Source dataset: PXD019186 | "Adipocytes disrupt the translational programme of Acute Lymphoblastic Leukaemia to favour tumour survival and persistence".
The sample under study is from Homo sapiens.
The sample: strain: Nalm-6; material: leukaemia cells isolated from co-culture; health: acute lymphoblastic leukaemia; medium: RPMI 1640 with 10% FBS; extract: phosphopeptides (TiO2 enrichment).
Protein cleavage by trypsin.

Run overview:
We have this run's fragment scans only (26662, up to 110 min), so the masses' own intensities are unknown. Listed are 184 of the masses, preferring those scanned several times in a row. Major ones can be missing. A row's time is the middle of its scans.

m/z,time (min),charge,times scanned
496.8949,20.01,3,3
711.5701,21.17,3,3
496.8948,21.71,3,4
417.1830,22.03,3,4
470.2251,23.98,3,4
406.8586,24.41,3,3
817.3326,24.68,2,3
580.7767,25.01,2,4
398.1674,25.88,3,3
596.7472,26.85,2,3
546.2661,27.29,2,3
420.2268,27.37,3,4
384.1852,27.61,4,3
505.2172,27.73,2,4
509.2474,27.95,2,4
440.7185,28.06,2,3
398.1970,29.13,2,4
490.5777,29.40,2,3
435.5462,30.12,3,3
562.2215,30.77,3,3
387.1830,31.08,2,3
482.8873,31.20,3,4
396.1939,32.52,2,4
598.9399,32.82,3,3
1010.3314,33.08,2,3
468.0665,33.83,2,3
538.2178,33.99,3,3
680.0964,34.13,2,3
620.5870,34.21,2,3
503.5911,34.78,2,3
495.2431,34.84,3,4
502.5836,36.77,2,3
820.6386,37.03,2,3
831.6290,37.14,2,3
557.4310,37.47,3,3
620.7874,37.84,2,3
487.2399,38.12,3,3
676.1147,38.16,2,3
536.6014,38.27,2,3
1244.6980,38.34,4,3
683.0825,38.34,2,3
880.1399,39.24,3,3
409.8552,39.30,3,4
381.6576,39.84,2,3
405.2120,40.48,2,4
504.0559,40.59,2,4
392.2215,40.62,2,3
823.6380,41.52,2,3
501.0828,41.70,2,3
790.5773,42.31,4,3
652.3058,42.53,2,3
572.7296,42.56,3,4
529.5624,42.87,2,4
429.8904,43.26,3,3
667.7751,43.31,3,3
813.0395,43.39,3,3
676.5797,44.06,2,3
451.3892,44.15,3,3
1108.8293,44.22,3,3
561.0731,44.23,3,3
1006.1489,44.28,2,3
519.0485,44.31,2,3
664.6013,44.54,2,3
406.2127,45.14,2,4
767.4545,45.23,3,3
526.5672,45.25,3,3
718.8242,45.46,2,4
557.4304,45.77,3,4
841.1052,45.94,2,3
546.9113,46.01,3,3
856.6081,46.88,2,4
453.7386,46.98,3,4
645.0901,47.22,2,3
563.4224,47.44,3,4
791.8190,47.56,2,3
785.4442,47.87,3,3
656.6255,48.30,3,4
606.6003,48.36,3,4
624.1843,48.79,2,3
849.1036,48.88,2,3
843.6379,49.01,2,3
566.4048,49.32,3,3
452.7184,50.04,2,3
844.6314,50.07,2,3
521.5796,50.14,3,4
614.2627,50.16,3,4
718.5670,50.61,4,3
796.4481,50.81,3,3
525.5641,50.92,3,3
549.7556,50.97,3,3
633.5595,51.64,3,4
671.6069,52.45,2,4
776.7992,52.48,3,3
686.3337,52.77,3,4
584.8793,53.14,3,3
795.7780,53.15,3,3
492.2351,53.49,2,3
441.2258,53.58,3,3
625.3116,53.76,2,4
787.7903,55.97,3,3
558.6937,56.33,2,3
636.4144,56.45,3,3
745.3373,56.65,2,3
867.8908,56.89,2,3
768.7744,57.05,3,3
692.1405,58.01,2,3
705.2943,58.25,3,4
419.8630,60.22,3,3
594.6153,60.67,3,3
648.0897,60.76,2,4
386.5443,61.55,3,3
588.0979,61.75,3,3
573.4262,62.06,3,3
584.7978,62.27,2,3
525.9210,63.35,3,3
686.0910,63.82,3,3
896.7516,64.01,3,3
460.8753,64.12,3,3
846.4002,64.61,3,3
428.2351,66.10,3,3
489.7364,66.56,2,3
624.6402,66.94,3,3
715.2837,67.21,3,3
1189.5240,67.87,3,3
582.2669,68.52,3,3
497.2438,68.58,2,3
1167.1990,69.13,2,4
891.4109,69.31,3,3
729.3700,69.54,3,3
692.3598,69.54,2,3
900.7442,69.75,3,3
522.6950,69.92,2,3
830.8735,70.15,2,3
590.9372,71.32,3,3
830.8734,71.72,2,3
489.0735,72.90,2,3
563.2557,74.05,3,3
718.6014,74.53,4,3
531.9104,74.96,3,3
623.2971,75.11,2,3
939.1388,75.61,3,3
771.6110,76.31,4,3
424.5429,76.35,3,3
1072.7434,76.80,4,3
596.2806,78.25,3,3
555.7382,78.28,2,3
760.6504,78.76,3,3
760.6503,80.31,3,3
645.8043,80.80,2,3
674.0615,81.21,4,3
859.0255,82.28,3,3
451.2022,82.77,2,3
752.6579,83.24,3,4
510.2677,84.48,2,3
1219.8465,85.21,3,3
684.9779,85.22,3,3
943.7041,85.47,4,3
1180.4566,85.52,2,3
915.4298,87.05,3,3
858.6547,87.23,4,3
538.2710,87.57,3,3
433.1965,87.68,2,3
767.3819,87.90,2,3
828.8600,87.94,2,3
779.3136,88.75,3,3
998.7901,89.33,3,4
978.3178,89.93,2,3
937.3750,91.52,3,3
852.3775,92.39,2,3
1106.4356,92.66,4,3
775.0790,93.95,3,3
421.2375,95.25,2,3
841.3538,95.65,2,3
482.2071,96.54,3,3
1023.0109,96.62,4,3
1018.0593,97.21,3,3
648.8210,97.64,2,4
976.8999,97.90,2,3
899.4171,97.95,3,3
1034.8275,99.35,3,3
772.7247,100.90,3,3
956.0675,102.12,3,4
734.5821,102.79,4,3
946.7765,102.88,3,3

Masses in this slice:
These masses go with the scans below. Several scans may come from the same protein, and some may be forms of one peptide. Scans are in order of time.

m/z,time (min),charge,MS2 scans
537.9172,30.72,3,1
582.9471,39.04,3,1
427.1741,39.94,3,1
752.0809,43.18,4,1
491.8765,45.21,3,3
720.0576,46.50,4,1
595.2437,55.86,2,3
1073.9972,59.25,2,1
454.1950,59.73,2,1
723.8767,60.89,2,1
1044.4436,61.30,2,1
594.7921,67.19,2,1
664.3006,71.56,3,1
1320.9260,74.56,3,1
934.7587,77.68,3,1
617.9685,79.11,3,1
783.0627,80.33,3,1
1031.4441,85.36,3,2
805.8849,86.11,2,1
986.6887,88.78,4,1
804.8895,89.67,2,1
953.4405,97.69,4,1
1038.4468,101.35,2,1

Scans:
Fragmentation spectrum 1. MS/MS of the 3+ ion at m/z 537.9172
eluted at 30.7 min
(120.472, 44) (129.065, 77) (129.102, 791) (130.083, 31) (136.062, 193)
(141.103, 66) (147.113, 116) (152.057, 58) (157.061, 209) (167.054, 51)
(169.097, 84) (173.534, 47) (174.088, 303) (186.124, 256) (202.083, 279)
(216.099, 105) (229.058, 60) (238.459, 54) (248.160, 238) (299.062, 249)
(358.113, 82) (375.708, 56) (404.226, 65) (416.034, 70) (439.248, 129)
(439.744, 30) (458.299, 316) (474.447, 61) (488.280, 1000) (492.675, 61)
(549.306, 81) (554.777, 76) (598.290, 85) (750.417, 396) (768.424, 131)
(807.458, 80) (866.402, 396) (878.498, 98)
Suggested sequence: NSSQSGGKPGSS(ph)PITK - 70% or NSSQSGGKPGS(ph)SPITK - 15%
From: Mediator of RNA polymerase II transcription subunit 1 (MED1, Q15648)
Fragment ions for the leading candidate:
mz,ion
147.11,y1
248.16,y2
458.30,y4
866.40,y8
554.78,y11^2
598.29,y12^2
202.08,b2
129.10,y1-H2O
768.42,y8-H3PO4
549.31,y12-H3PO4^2
174.09,a2

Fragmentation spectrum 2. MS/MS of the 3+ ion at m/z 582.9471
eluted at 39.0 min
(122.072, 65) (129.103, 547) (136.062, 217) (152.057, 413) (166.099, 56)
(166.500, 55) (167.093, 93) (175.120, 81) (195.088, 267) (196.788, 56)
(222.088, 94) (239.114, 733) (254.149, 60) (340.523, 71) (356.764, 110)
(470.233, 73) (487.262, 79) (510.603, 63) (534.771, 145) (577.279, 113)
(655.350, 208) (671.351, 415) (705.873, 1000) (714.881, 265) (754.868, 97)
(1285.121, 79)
Suggested sequence: THTTALAGRS(ph)PSPASGR - 80% or THTT(ph)ALAGRSPSPASGR - 5%
From: Serine/arginine repetitive matrix protein 2 (SRRM2, Q9UQ35)
Fragment ions for the leading candidate:
mz,ion
175.12,y1
487.26,y5
671.35,y7
754.87,y15^2
239.11,b2
470.23,y5-NH3
655.35,y14-H3PO4^2
705.87,y15-H3PO4^2
577.28,precursor-NH3^3

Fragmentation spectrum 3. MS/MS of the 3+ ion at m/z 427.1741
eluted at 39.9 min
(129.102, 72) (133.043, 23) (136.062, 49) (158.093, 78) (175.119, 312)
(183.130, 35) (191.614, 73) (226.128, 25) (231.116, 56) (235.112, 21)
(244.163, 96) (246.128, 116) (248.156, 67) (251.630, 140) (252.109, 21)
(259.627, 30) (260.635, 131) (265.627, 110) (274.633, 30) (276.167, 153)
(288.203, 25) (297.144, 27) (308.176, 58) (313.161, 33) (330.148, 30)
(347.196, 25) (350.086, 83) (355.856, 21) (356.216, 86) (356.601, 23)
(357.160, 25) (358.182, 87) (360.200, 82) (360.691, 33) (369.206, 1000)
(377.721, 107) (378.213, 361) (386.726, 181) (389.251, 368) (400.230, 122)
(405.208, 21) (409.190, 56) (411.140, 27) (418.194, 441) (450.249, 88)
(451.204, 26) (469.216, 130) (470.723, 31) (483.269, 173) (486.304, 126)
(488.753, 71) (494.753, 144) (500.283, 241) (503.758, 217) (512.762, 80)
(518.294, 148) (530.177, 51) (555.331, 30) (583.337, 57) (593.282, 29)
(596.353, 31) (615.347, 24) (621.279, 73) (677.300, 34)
Suggested sequence: SS(ph)RSS(ph)PELTR - 35% or S(ph)SRSS(ph)PELTR - 30% or S(ph)SRS(ph)SPELTR - 15% or SS(ph)RS(ph)SPELTR - 10%
From: Serine/arginine repetitive matrix protein 2 (SRRM2, Q9UQ35)
Fragment ions for the leading candidate:
mz,ion
175.12,y1
276.17,y2
389.25,y3
518.29,y4
615.35,y5
308.18,y5^2
411.14,b3
158.09,y1-NH3
500.28,y4-H2O
313.16,b3-H3PO4

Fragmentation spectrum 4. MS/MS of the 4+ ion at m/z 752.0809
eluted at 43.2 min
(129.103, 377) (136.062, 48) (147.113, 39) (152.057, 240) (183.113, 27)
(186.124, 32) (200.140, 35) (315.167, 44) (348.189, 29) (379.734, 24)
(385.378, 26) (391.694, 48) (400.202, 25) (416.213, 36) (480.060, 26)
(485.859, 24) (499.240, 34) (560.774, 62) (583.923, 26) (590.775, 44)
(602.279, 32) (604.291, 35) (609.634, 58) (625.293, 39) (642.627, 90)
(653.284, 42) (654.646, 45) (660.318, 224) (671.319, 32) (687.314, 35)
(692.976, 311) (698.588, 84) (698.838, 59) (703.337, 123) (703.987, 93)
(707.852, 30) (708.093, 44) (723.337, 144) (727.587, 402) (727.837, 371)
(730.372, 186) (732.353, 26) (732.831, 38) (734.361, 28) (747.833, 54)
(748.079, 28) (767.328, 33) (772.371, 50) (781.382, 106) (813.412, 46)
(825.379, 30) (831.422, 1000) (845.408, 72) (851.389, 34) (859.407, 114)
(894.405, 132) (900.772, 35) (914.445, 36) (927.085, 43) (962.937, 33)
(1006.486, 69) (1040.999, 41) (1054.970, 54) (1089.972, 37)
Suggested sequence: KADTEGKS(ph)PSHSSSNRPFT(ph)PPTSTGGSK - 85% or KADTEGKS(ph)PSHSSS(ph)NRPFTPPTSTGGSK - 10% or KADTEGKS(ph)PSHSS(ph)SNRPFTPPTSTGGSK - 5%
From: Mediator of RNA polymerase II transcription subunit 1 (MED1, Q15648)
Fragment ions for the leading candidate:
mz,ion
147.11,y1
348.19,y4
734.36,y8
831.42,y9
894.41,y17^2
962.94,y18^2
1054.97,y20^2
200.14,b2
315.17,b3
416.21,b4
602.28,b6
730.37,b7
653.28,b12^2
583.92,b16^3
129.10,y1-H2O
813.41,y9-H2O
914.45,y10-H3PO4
845.41,y17-H3PO4^2
183.11,b2-NH3
400.20,b8-H3PO4^2
560.77,b11-H3PO4^2
604.29,b12-H3PO4^2
727.59,precursor-H3PO4^4
747.83,precursor-NH3^4
186.12,GK internal
727.84,precursor-H3PO4^4+i
748.08,precursor-NH3^4+i

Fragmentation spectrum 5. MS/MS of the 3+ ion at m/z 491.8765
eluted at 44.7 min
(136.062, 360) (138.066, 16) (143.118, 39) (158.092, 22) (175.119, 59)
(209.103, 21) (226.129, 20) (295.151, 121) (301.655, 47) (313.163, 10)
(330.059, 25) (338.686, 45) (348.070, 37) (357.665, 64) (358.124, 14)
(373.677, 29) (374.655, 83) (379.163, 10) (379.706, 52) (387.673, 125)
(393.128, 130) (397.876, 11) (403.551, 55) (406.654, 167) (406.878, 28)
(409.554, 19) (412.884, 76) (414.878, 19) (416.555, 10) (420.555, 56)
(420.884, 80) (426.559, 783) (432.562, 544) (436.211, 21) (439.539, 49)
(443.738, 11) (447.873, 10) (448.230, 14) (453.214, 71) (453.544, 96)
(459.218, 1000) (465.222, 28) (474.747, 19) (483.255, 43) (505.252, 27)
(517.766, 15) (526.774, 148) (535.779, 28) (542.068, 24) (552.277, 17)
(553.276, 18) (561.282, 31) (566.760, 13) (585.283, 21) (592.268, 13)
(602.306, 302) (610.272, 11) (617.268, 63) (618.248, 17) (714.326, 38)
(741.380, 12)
Suggested sequence: S(ph)RS(ph)PQRPGWSR - 99%
From: Serine/arginine repetitive matrix protein 2 (SRRM2, Q9UQ35)
Fragment ions:
mz,ion
175.12,y1
448.23,y3
505.25,y4
602.31,y5
301.66,y5^2
379.71,y6^2
443.74,y7^2
436.21,y10^3
158.09,y1-NH3
585.28,y5-NH3
741.38,y6-NH3
483.26,y8-H2O^2
526.77,y9-H3PO4^2
566.76,y9-H2O^2
226.13,b2-H3PO4
393.13,b3-H3PO4
387.67,b6-H3PO4^2
459.22,precursor-H3PO4^3

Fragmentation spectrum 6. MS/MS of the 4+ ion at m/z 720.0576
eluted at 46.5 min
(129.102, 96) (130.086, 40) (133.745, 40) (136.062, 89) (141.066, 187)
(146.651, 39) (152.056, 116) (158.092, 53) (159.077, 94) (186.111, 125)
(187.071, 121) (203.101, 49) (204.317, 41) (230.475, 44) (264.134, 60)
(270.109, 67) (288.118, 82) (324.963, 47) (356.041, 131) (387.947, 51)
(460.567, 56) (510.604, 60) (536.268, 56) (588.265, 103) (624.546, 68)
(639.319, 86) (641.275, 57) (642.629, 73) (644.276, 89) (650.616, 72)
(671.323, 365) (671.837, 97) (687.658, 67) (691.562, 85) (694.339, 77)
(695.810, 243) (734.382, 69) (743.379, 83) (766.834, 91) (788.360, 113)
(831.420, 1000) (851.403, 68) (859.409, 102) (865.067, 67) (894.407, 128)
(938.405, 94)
Suggested sequence: ADTEGKS(ph)PSHSSSNRPFT(ph)PPTSTGGSK - 20% or ADTEGKS(ph)PSHSSS(ph)NRPFTPPTSTGGSK - 10% or ADTEGKS(ph)PSHSS(ph)SNRPFTPPTSTGGSK - 10% or ADTEGKS(ph)PSHS(ph)SSNRPFTPPTSTGGSK - 5%
From: Mediator of RNA polymerase II transcription subunit 1 (MED1, Q15648), if the peptide is right
Fragment ions for the leading candidate:
mz,ion
536.27,y6
831.42,y9
894.41,y17^2
187.07,b2
288.12,b3
129.10,y1-H2O
130.09,y1-NH3
270.11,b3-H2O
159.08,a2

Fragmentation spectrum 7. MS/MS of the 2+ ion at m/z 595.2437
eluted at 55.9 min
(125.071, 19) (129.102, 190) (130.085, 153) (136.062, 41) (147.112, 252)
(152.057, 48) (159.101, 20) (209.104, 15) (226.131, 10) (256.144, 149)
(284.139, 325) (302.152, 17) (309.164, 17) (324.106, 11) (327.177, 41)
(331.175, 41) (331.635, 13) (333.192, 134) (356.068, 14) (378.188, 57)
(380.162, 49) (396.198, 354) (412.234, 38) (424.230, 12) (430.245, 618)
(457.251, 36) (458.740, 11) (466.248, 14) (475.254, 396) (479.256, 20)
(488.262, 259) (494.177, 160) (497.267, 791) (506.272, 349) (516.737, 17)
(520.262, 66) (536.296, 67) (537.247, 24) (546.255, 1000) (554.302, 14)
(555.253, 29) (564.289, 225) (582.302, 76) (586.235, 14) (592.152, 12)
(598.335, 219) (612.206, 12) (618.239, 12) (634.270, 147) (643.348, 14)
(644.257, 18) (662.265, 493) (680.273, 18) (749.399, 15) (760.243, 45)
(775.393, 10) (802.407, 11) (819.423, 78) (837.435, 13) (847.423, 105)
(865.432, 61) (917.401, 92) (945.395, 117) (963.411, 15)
Suggested sequence: S(ph)RTS(ph)PAPWK - 95%
From: Serine/arginine repetitive matrix protein 2 (SRRM2, Q9UQ35)
Fragment ions:
mz,ion
147.11,y1
333.19,y2
430.25,y3
598.34,y5
324.11,b2
592.15,b4
760.24,b6
129.10,y1-H2O
130.09,y1-NH3
412.23,y3-H2O
226.13,b2-H3PO4
327.18,b3-H3PO4
494.18,b4-H3PO4
662.27,b6-H3PO4
331.64,b6-H3PO4^2
380.16,b7-H3PO4^2
945.40,b8-H3PO4
546.26,precursor-H3PO4^2
586.24,precursor-H2O^2
256.14,PW-CO internal
284.14,PW internal

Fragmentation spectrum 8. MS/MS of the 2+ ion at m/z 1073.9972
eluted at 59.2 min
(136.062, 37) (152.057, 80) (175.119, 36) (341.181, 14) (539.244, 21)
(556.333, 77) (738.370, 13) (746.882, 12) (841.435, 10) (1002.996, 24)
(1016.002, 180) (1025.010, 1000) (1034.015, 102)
Suggested sequence: (pyro)-QGSITSPQANEQSVT(ph)PQRR - 35% or (pyro)-QGSITSPQANEQS(ph)VTPQRR - 15% or (pyro)-QGSITS(ph)PQANEQSVTPQRR - 5%
From: Serine/arginine repetitive matrix protein 2 (SRRM2, Q9UQ35), if the peptide is right
Fragment ions for the leading candidate:
mz,ion
175.12,y1
556.33,y4
746.88,y13-H3PO4^2
539.24,b6-H2O
1025.01,precursor-H3PO4^2

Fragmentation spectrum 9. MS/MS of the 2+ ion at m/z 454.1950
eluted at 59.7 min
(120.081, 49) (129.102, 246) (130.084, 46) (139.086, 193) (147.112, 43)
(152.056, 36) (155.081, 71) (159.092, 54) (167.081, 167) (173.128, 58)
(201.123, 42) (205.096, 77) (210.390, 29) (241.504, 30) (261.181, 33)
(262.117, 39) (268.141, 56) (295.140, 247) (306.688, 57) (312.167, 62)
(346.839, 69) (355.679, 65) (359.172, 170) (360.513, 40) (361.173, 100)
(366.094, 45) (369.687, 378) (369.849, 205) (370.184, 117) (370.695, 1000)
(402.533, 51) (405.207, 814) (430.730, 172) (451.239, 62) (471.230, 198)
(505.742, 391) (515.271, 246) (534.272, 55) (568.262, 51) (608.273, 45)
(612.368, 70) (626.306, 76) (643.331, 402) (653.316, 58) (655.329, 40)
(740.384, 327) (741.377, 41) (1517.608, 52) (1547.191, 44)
Suggested sequence: S(ph)PQRPGW - 99%
From: Serine/arginine repetitive matrix protein 2 (SRRM2, Q9UQ35)
Fragment ions:
mz,ion
205.10,y1
262.12,y2
359.17,y3
515.27,y4
643.33,y5
740.38,y6
370.70,y6^2
626.31,y5-NH3
167.08,b2-H3PO4
295.14,b3-H3PO4
451.24,b4-H3PO4
405.21,precursor-H3PO4^2
155.08,PG internal
159.09,W immonium

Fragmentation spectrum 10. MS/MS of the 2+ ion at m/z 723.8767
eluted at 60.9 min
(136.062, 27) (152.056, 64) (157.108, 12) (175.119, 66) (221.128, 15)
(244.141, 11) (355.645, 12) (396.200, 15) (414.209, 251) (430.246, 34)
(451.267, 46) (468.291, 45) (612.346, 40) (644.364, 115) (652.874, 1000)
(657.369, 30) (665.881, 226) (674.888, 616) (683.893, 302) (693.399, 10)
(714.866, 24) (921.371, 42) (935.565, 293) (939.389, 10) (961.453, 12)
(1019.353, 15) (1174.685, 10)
Suggested sequence: RSTS(ph)PIIGSPPVR - 85%
From: Protein PAT1 homolog 1 (PATL1, Q86TB9)
Fragment ions:
mz,ion
175.12,y1
468.29,y4
612.35,y6
935.57,y9
244.14,b2
157.11,y1-H2O
451.27,y4-NH3
414.21,b4-H3PO4
961.45,b9-H2O
674.89,precursor-H3PO4^2
714.87,precursor-H2O^2

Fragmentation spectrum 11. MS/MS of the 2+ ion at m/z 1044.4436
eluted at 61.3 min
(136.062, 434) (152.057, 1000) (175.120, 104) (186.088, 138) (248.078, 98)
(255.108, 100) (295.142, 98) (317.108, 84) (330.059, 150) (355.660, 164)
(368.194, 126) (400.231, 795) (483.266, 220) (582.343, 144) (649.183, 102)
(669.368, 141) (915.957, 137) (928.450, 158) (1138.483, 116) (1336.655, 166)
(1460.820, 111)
Suggested sequence: QGSITS(ph)PQANEQSVT(ph)PQR - 60% or QGS(ph)ITSPQANEQSVT(ph)PQR - 20% or QGSIT(ph)SPQANEQSVT(ph)PQR - 5%
From: Serine/arginine repetitive matrix protein 2 (SRRM2, Q9UQ35)
Fragment ions for the leading candidate:
mz,ion
175.12,y1
400.23,y3
1138.48,y9
186.09,b2
483.27,y4-H3PO4
582.34,y5-H3PO4
669.37,y6-H3PO4
1336.66,y12-H3PO4
255.11,b3-H2O
368.19,b4-H2O

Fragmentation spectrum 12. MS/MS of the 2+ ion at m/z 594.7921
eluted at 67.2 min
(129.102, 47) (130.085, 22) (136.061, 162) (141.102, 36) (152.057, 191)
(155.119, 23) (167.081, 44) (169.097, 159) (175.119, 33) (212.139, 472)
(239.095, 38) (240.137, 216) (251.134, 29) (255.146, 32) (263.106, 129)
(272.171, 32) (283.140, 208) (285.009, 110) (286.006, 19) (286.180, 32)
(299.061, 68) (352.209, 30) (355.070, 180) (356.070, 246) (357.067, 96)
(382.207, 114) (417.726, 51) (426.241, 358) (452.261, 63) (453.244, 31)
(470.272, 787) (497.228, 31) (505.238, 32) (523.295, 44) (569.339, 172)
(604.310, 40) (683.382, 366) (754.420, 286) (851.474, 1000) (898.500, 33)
Suggested sequence: GS(ph)LPANVPTPR - 99%
From: Cleavage stimulation factor subunit 2 (CSTF2, P33240)
Fragment ions:
mz,ion
175.12,y1
272.17,y2
470.27,y4
569.34,y5
683.38,y6
754.42,y7
851.47,y8
426.24,y8^2
255.15,y2-NH3
452.26,y4-H2O
453.24,y4-NH3
417.73,y8-NH3^2
240.14,b3-H3PO4
141.10,PA-CO internal
169.10,PA internal
283.14,PAN internal
382.21,PANV internal

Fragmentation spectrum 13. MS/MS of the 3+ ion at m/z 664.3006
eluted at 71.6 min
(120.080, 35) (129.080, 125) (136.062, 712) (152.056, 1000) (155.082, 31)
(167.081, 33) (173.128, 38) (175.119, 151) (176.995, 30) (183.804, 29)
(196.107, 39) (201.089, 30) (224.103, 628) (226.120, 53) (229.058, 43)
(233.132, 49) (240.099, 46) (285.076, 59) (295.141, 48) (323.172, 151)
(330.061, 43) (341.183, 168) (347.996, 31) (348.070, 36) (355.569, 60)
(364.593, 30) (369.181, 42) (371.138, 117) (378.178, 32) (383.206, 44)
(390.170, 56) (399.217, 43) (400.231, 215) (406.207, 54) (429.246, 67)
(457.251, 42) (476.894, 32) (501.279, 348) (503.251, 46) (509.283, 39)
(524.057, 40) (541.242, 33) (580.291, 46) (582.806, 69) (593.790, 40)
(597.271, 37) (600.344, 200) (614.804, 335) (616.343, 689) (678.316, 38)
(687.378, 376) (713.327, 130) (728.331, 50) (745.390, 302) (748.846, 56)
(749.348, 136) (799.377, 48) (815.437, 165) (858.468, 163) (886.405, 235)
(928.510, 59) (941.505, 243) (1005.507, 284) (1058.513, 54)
Suggested sequence: (pyro)-QGSITS(ph)PQANEQSVTPQR - 65% or (pyro)-QGSIT(ph)SPQANEQSVTPQR - 20%
From: Serine/arginine repetitive matrix protein 2 (SRRM2, Q9UQ35)
Fragment ions for the leading candidate:
mz,ion
175.12,y1
400.23,y3
501.28,y4
600.34,y5
687.38,y6
815.44,y7
1058.51,y9
369.18,b4
383.21,y3-NH3
399.22,y7-H2O^2
341.18,a4

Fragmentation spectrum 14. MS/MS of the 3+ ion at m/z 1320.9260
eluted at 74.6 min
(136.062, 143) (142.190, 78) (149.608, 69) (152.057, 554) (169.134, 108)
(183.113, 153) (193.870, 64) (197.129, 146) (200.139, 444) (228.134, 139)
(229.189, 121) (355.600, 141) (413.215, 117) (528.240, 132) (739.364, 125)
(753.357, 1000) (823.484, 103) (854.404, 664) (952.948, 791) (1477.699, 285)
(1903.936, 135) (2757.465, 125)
Suggested sequence: QVPVM(ox)QGTGMQGASIQGGSQPGGFS(ph)PGQNQVTPQDHEK - 60%
From: Cleavage stimulation factor subunit 2 (CSTF2, P33240), if the peptide is right
Fragment ions:
mz,ion
413.22,y3
528.24,y4
753.36,y6
854.40,y7
1477.70,y13
739.36,y13^2
228.13,b2
952.95,y18-H3PO4^2
200.14,a2
169.13,VP-CO internal
197.13,VP internal

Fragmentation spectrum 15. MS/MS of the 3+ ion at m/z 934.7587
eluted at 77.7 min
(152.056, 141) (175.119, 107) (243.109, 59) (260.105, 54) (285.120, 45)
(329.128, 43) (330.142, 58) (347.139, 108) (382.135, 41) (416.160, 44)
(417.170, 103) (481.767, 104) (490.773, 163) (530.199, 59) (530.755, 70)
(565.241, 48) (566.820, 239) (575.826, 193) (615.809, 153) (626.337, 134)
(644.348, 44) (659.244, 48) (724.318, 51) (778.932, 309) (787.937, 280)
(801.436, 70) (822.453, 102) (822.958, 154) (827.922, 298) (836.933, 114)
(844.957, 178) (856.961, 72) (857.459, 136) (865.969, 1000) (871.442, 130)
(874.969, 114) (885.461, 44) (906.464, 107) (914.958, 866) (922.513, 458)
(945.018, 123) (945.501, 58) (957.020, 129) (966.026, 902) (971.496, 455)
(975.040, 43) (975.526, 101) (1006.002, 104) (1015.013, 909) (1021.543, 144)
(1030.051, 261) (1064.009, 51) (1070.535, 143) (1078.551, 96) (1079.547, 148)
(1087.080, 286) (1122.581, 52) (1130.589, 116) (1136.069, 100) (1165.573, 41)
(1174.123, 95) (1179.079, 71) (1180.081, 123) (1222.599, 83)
Suggested sequence: AGMSSNQSISS(ph)PVLDAVPRT(ph)PSRER - 60% or AGMSSNQSISS(ph)PVLDAVPRTPS(ph)RER - 40%
From: Serine/arginine repetitive matrix protein 2 (SRRM2, Q9UQ35)
Fragment ions for the leading candidate:
mz,ion
175.12,y1
644.35,y5
836.93,y14^2
1064.01,y18^2
260.11,b3
347.14,b4
626.34,y5-H2O
490.77,y8-H3PO4^2
530.76,y8-H2O^2
575.83,y10-H3PO4^2
615.81,y10-H2O^2
787.94,y14-H3PO4^2
827.92,y14-H2O^2
871.44,y15-H3PO4^2
914.96,y16-H3PO4^2
971.50,y17-H3PO4^2
1015.01,y18-H3PO4^2
1136.07,y20-H3PO4^2
329.13,b4-H2O
416.16,b5-H2O
530.20,b6-H2O
659.24,b7-NH3
330.14,SNQ internal
417.17,SSNQ internal

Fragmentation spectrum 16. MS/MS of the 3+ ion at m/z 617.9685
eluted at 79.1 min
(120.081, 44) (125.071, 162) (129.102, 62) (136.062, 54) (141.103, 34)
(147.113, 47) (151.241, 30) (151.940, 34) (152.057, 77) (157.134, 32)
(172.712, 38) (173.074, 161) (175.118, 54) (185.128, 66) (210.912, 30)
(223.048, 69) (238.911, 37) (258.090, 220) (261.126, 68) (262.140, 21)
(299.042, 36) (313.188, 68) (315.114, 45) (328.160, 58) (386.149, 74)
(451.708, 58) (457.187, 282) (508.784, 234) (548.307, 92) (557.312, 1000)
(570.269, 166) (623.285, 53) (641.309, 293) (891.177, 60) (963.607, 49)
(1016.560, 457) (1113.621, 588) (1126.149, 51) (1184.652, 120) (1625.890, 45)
Suggested sequence: S(ph)MGGAAIAPPTSLVEKDK - 99%
From: Splicing factor 45 (RBM17, Q96I25)
Fragment ions:
mz,ion
147.11,y1
262.14,y2
1016.56,y9
508.78,y9^2
1113.62,y10
557.31,y10^2
1184.65,y11
299.04,b2
129.10,y1-H2O
548.31,y10-H2O^2
258.09,b3-H3PO4
315.11,b4-H3PO4
386.15,b5-H3PO4
457.19,b6-H3PO4
570.27,b7-H3PO4
641.31,b8-H3PO4
157.13,AI-CO internal
185.13,AI internal
313.19,GAAI internal

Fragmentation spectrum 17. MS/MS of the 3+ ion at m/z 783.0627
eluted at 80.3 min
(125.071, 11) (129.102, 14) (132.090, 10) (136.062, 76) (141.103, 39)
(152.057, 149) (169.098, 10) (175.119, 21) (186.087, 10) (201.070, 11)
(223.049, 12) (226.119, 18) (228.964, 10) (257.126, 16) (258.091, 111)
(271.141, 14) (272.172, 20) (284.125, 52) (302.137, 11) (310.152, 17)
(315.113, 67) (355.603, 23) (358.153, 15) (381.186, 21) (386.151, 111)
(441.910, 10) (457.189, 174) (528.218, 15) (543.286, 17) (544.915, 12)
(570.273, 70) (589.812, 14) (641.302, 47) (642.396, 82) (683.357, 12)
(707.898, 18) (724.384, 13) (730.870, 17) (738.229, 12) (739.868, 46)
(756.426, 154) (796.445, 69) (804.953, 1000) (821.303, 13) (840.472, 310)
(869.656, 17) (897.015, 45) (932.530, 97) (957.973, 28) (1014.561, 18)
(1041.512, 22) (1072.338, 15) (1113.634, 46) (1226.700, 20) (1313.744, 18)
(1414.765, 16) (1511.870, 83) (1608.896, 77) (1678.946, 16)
Relative to scan 16, the neutral mass is about 495.28 Da heavier. Shifted by that mass, divided by the ion's charge: scan 16's y1 to 642.40 (y5 here), y9^2 to 756.43 (y13^2 here), y10 to 1608.90 (y14 here), y10^2 to 804.95 (y14^2 here).
Suggested sequence: S(ph)MGGAAIAPPTSLVEKDKELPR - 99%
From: Splicing factor 45 (RBM17, Q96I25)
Fragment ions:
mz,ion
175.12,y1
272.17,y2
642.40,y5
1014.56,y8
1113.63,y9
1226.70,y10
1313.74,y11
707.90,y12^2
756.43,y13^2
1608.90,y14
804.95,y14^2
840.47,y15^2
897.02,y16^2
932.53,y17^2
796.45,y14-NH3^2
201.07,b2-H3PO4
258.09,b3-H3PO4
315.11,b4-H3PO4
386.15,b5-H3PO4
457.19,b6-H3PO4
570.27,b7-H3PO4
641.30,b8-H3PO4
141.10,AP-CO internal
169.10,AP internal
186.09,GGA internal
257.13,GGAA internal

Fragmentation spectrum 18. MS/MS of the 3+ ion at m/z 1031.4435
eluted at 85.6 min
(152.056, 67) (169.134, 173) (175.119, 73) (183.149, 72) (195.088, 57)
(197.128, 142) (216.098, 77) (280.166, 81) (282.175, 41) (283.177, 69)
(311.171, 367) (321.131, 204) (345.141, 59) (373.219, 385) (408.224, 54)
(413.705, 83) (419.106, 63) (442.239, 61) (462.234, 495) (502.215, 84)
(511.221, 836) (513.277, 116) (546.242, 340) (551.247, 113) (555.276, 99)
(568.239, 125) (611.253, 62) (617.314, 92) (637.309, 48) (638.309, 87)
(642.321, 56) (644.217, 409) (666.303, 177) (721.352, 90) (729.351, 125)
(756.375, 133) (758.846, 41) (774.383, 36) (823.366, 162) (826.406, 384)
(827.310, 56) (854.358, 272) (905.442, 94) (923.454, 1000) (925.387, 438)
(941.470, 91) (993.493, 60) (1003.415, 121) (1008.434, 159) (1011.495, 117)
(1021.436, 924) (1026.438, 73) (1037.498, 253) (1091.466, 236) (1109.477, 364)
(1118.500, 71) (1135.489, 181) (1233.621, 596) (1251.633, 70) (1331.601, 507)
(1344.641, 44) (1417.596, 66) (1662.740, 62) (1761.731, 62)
Suggested sequence: HGGS(ph)PQPLATT(ph)PLSQEPVNPPSEAS(ph)PTR - 80% or HGGS(ph)PQPLATTPLS(ph)QEPVNPPSEAS(ph)PTR - 15%
From: Serine/arginine repetitive matrix protein 2 (SRRM2, Q9UQ35)
Fragment ions for the leading candidate:
mz,ion
175.12,y1
373.22,y3
611.25,y5
1021.44,y9
511.22,y9^2
1135.49,y10
568.24,y10^2
1331.60,y12
666.30,y12^2
195.09,b2
419.11,b4
644.22,b6
854.36,b8
925.39,b9
1026.44,b10
1417.60,b13
1761.73,b16
442.24,y4-H3PO4
513.28,y5-H3PO4
642.32,y6-H3PO4
729.35,y7-H3PO4
826.41,y8-H3PO4
413.71,y8-H3PO4^2
923.45,y9-H3PO4
1003.42,y9-H2O
462.23,y9-H3PO4^2
502.22,y9-H2O^2
1037.50,y10-H3PO4
1233.62,y12-H3PO4
617.31,y12-H3PO4^2
321.13,b4-H3PO4
546.24,b6-H3PO4
756.38,b8-H3PO4
1008.43,b10-H2O
1109.48,b11-H3PO4
169.13,PV-CO internal
197.13,PV internal
216.10,SQ internal
311.17,PVN internal
345.14,SQE internal
408.22,PVNP internal
555.28,PLSQE internal

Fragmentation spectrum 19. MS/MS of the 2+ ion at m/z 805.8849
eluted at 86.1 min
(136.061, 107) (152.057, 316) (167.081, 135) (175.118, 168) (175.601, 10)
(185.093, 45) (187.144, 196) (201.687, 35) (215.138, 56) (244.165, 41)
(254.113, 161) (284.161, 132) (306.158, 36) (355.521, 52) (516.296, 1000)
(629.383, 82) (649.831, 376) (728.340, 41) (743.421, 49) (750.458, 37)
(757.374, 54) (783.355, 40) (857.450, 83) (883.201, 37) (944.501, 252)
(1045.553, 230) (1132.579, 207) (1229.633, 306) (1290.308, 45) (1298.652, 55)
Suggested sequence: TIS(ph)PSTSNNIPLMR - 99%
From: Serine/threonine-protein kinase D1 (PRKD1, Q15139) (or a close relative)
Fragment ions:
mz,ion
175.12,y1
306.16,y2
516.30,y4
629.38,y5
743.42,y6
857.45,y7
944.50,y8
1045.55,y9
1132.58,y10
1229.63,y11
215.14,b2
1298.65,y12-H3PO4
649.83,y12-H3PO4^2
284.16,b3-H3PO4
187.14,a2
167.08,PS-H2O internal
185.09,PS internal

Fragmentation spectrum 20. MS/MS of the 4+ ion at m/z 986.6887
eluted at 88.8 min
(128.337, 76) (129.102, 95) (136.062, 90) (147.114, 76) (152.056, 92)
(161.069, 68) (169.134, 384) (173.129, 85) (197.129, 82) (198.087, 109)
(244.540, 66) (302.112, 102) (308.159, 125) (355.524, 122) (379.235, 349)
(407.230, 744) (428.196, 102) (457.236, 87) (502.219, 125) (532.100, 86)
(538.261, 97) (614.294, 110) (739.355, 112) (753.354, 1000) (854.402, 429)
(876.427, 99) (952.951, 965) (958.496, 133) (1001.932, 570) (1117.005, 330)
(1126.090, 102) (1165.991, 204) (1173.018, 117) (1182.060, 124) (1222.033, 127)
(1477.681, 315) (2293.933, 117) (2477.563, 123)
Suggested sequence: (pyro)-QVPVMQGTGM(ox)QGASIQGGSQPGGFS(ph)PGQNQVTPQDHEK - 55%
From: Cleavage stimulation factor subunit 2 (CSTF2, P33240), if the peptide is right
Fragment ions:
mz,ion
147.11,y1
753.35,y6
854.40,y7
1477.68,y13
739.36,y13^2
1001.93,y18^2
308.16,b3
407.23,b4
538.26,b5
129.10,y1-H2O
952.95,y18-H3PO4^2
1222.03,y23-NH3^2
379.24,a4
169.13,VP-CO internal
197.13,VP internal
614.29,PVMQGT internal

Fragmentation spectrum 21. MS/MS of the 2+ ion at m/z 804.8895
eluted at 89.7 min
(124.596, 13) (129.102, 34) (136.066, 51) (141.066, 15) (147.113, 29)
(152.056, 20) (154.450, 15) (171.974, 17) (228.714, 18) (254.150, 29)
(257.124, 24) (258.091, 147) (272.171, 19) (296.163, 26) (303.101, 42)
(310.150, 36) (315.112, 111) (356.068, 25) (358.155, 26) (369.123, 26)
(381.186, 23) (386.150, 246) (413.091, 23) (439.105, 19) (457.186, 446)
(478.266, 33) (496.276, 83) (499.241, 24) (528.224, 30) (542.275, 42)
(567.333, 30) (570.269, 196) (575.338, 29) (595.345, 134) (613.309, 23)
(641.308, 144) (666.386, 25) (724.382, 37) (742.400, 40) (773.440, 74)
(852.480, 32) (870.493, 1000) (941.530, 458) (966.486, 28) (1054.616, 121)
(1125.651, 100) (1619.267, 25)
Compared with scan 16, the neutral mass is about 243.12 Da lighter. The peaks in common include that scan's y1. Shifted by that mass: that scan's y9 to 773.44 (y7 here), y10 to 870.49 (y8 here), y11 to 941.53 (y9 here).
Suggested sequence: S(ph)MGGAAIAPPTSLVEK - 99%
From: Splicing factor 45 (RBM17, Q96I25)
Fragment ions:
mz,ion
147.11,y1
575.34,y5
773.44,y7
870.49,y8
941.53,y9
1054.62,y10
1125.65,y11
356.07,b3
413.09,b4
129.10,y1-H2O
852.48,y8-H2O
258.09,b3-H3PO4
315.11,b4-H3PO4
386.15,b5-H3PO4
457.19,b6-H3PO4
570.27,b7-H3PO4
641.31,b8-H3PO4
257.12,GGAA internal
296.16,PPT internal
496.28,PPTSL internal
595.35,PPTSLV internal

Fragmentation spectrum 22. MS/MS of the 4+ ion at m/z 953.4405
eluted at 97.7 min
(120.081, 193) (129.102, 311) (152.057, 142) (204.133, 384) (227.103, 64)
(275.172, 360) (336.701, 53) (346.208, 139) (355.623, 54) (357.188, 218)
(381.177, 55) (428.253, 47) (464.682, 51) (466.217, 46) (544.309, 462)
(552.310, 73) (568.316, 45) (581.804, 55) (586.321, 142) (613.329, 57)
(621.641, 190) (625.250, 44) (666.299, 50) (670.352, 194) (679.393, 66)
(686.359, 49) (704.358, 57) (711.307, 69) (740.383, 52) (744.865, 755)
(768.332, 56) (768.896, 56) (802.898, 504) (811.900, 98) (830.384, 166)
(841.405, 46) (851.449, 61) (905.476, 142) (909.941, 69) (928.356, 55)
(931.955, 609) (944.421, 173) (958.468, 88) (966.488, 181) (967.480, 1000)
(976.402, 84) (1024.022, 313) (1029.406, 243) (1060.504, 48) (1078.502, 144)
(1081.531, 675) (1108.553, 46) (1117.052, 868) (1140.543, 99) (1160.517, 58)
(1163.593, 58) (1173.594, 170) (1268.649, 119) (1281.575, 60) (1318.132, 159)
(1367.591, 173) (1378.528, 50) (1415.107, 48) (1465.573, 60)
Suggested sequence: KEGITGPPADSSKPIGPDDAIDALSSDFTC(cam)GS(ph)PTAAGK - 99%
From: Calpastatin (CAST, P20810)
Fragment ions:
mz,ion
204.13,y2
275.17,y3
346.21,y4
544.31,y6
711.31,y7
768.33,y8
928.36,y9
464.68,y9^2
1029.41,y10
1378.53,y13
1465.57,y14
428.25,b4
586.32,b6
851.45,b9
966.49,b10
1140.54,b12
1268.65,b13
931.96,b19^2
621.64,b19^3
967.48,b20^2
1024.02,b21^2
1081.53,b22^2
1117.05,b23^2
1173.59,b24^2
1318.13,b27^2
129.10,y1-H2O
613.33,y7-H3PO4
670.35,y8-H3PO4
830.38,y9-H3PO4
466.22,y10-H3PO4^2
1078.50,y11-H3PO4
1367.59,y14-H3PO4
568.32,b6-H2O
958.47,b20-H2O^2
1108.55,b23-NH3^2
381.18,PPAD internal
120.08,F immonium

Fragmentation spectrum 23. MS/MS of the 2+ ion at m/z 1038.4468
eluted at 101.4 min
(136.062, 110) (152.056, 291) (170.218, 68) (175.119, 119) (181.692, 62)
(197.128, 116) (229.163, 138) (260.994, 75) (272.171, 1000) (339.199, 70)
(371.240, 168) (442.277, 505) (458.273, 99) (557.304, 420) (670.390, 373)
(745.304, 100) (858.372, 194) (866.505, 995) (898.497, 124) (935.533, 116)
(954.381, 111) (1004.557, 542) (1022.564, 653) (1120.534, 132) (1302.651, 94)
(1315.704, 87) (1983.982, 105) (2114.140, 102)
Suggested sequence: AGMSSNQS(ph)ISS(ph)PVLDAVPR - 60% or AGMS(ph)SNQSISS(ph)PVLDAVPR - 20% or AGMSS(ph)NQSISS(ph)PVLDAVPR - 15%
From: Serine/arginine repetitive matrix protein 2 (SRRM2, Q9UQ35)
Fragment ions for the leading candidate:
mz,ion
175.12,y1
272.17,y2
371.24,y3
442.28,y4
557.30,y5
670.39,y6
866.51,y8
1120.53,y10
935.53,y9-H3PO4
1022.56,y10-H3PO4
1302.65,y12-H3PO4
858.37,b9-H3PO4
197.13,PV internal

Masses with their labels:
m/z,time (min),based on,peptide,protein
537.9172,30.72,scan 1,NSSQSGGKPGSS(ph)PITK (site uncertain),MED1
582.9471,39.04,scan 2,THTTALAGRS(ph)PSPASGR (site uncertain),SRRM2
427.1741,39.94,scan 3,SS(ph)RSS(ph)PELTR (site uncertain),SRRM2
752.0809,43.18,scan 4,KADTEGKS(ph)PSHSSSNRPFT(ph)PPTSTGGSK (site uncertain),MED1
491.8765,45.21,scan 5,S(ph)RS(ph)PQRPGWSR,SRRM2
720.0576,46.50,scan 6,ADTEGKS(ph)PSHSSSNRPFT(ph)PPTSTGGSK (only a guess),"MED1, if the peptide is right"
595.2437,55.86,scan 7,S(ph)RTS(ph)PAPWK,SRRM2
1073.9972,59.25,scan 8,(pyro)-QGSITSPQANEQSVT(ph)PQRR (only a guess),"SRRM2, if the peptide is right"
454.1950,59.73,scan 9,S(ph)PQRPGW,SRRM2
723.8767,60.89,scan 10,RSTS(ph)PIIGSPPVR,PATL1
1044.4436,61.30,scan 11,QGSITS(ph)PQANEQSVT(ph)PQR (site uncertain),SRRM2
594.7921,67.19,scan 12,GS(ph)LPANVPTPR,CSTF2
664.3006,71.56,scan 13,(pyro)-QGSITS(ph)PQANEQSVTPQR (site uncertain),SRRM2
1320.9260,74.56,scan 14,QVPVM(ox)QGTGMQGASIQGGSQPGGFS(ph)PGQNQVTPQDHEK (uncertain),"CSTF2, if the peptide is right"
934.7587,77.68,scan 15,AGMSSNQSISS(ph)PVLDAVPRT(ph)PSRER (site uncertain),SRRM2
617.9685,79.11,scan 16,S(ph)MGGAAIAPPTSLVEKDK,RBM17
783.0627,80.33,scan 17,S(ph)MGGAAIAPPTSLVEKDKELPR,RBM17
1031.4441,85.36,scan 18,HGGS(ph)PQPLATT(ph)PLSQEPVNPPSEAS(ph)PTR (site uncertain),SRRM2
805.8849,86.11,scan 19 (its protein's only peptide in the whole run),TIS(ph)PSTSNNIPLMR,PRKD1 (or a close relative) (rests on one peptide)
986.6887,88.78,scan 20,(pyro)-QVPVMQGTGM(ox)QGASIQGGSQPGGFS(ph)PGQNQVTPQDHEK (uncertain),"CSTF2, if the peptide is right"
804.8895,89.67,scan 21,S(ph)MGGAAIAPPTSLVEK,RBM17
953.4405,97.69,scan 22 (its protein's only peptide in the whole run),KEGITGPPADSSKPIGPDDAIDALSSDFTC(cam)GS(ph)PTAAGK,CAST (rests on one peptide)
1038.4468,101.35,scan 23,AGMSSNQS(ph)ISS(ph)PVLDAVPR (site uncertain),SRRM2

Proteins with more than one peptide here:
- Scans 1 and 4: 2 peptides of Mediator of RNA polymerase II transcription subunit 1 (MED1, Q15648). These scans cover residues 1014-1041 and 1145-1160 of its 1581 residues. Scan 6 may belong here too.
- Scans 2, 3, 5, 7, 9, 11, 13, 15, 18 and 23: 9 peptides of Serine/arginine repetitive matrix protein 2 (SRRM2, Q9UQ35). These scans cover residues 286-302, 374-401, 534-544, 852-869, 1394-1418, 1690-1699 and 1854-1862 of its 2752 residues. Scan 8 may belong here too.
- Scans 16, 17 and 21: 3 peptides of Splicing factor 45 (RBM17, Q96I25). These scans cover residues 169-190 of its 401 residues.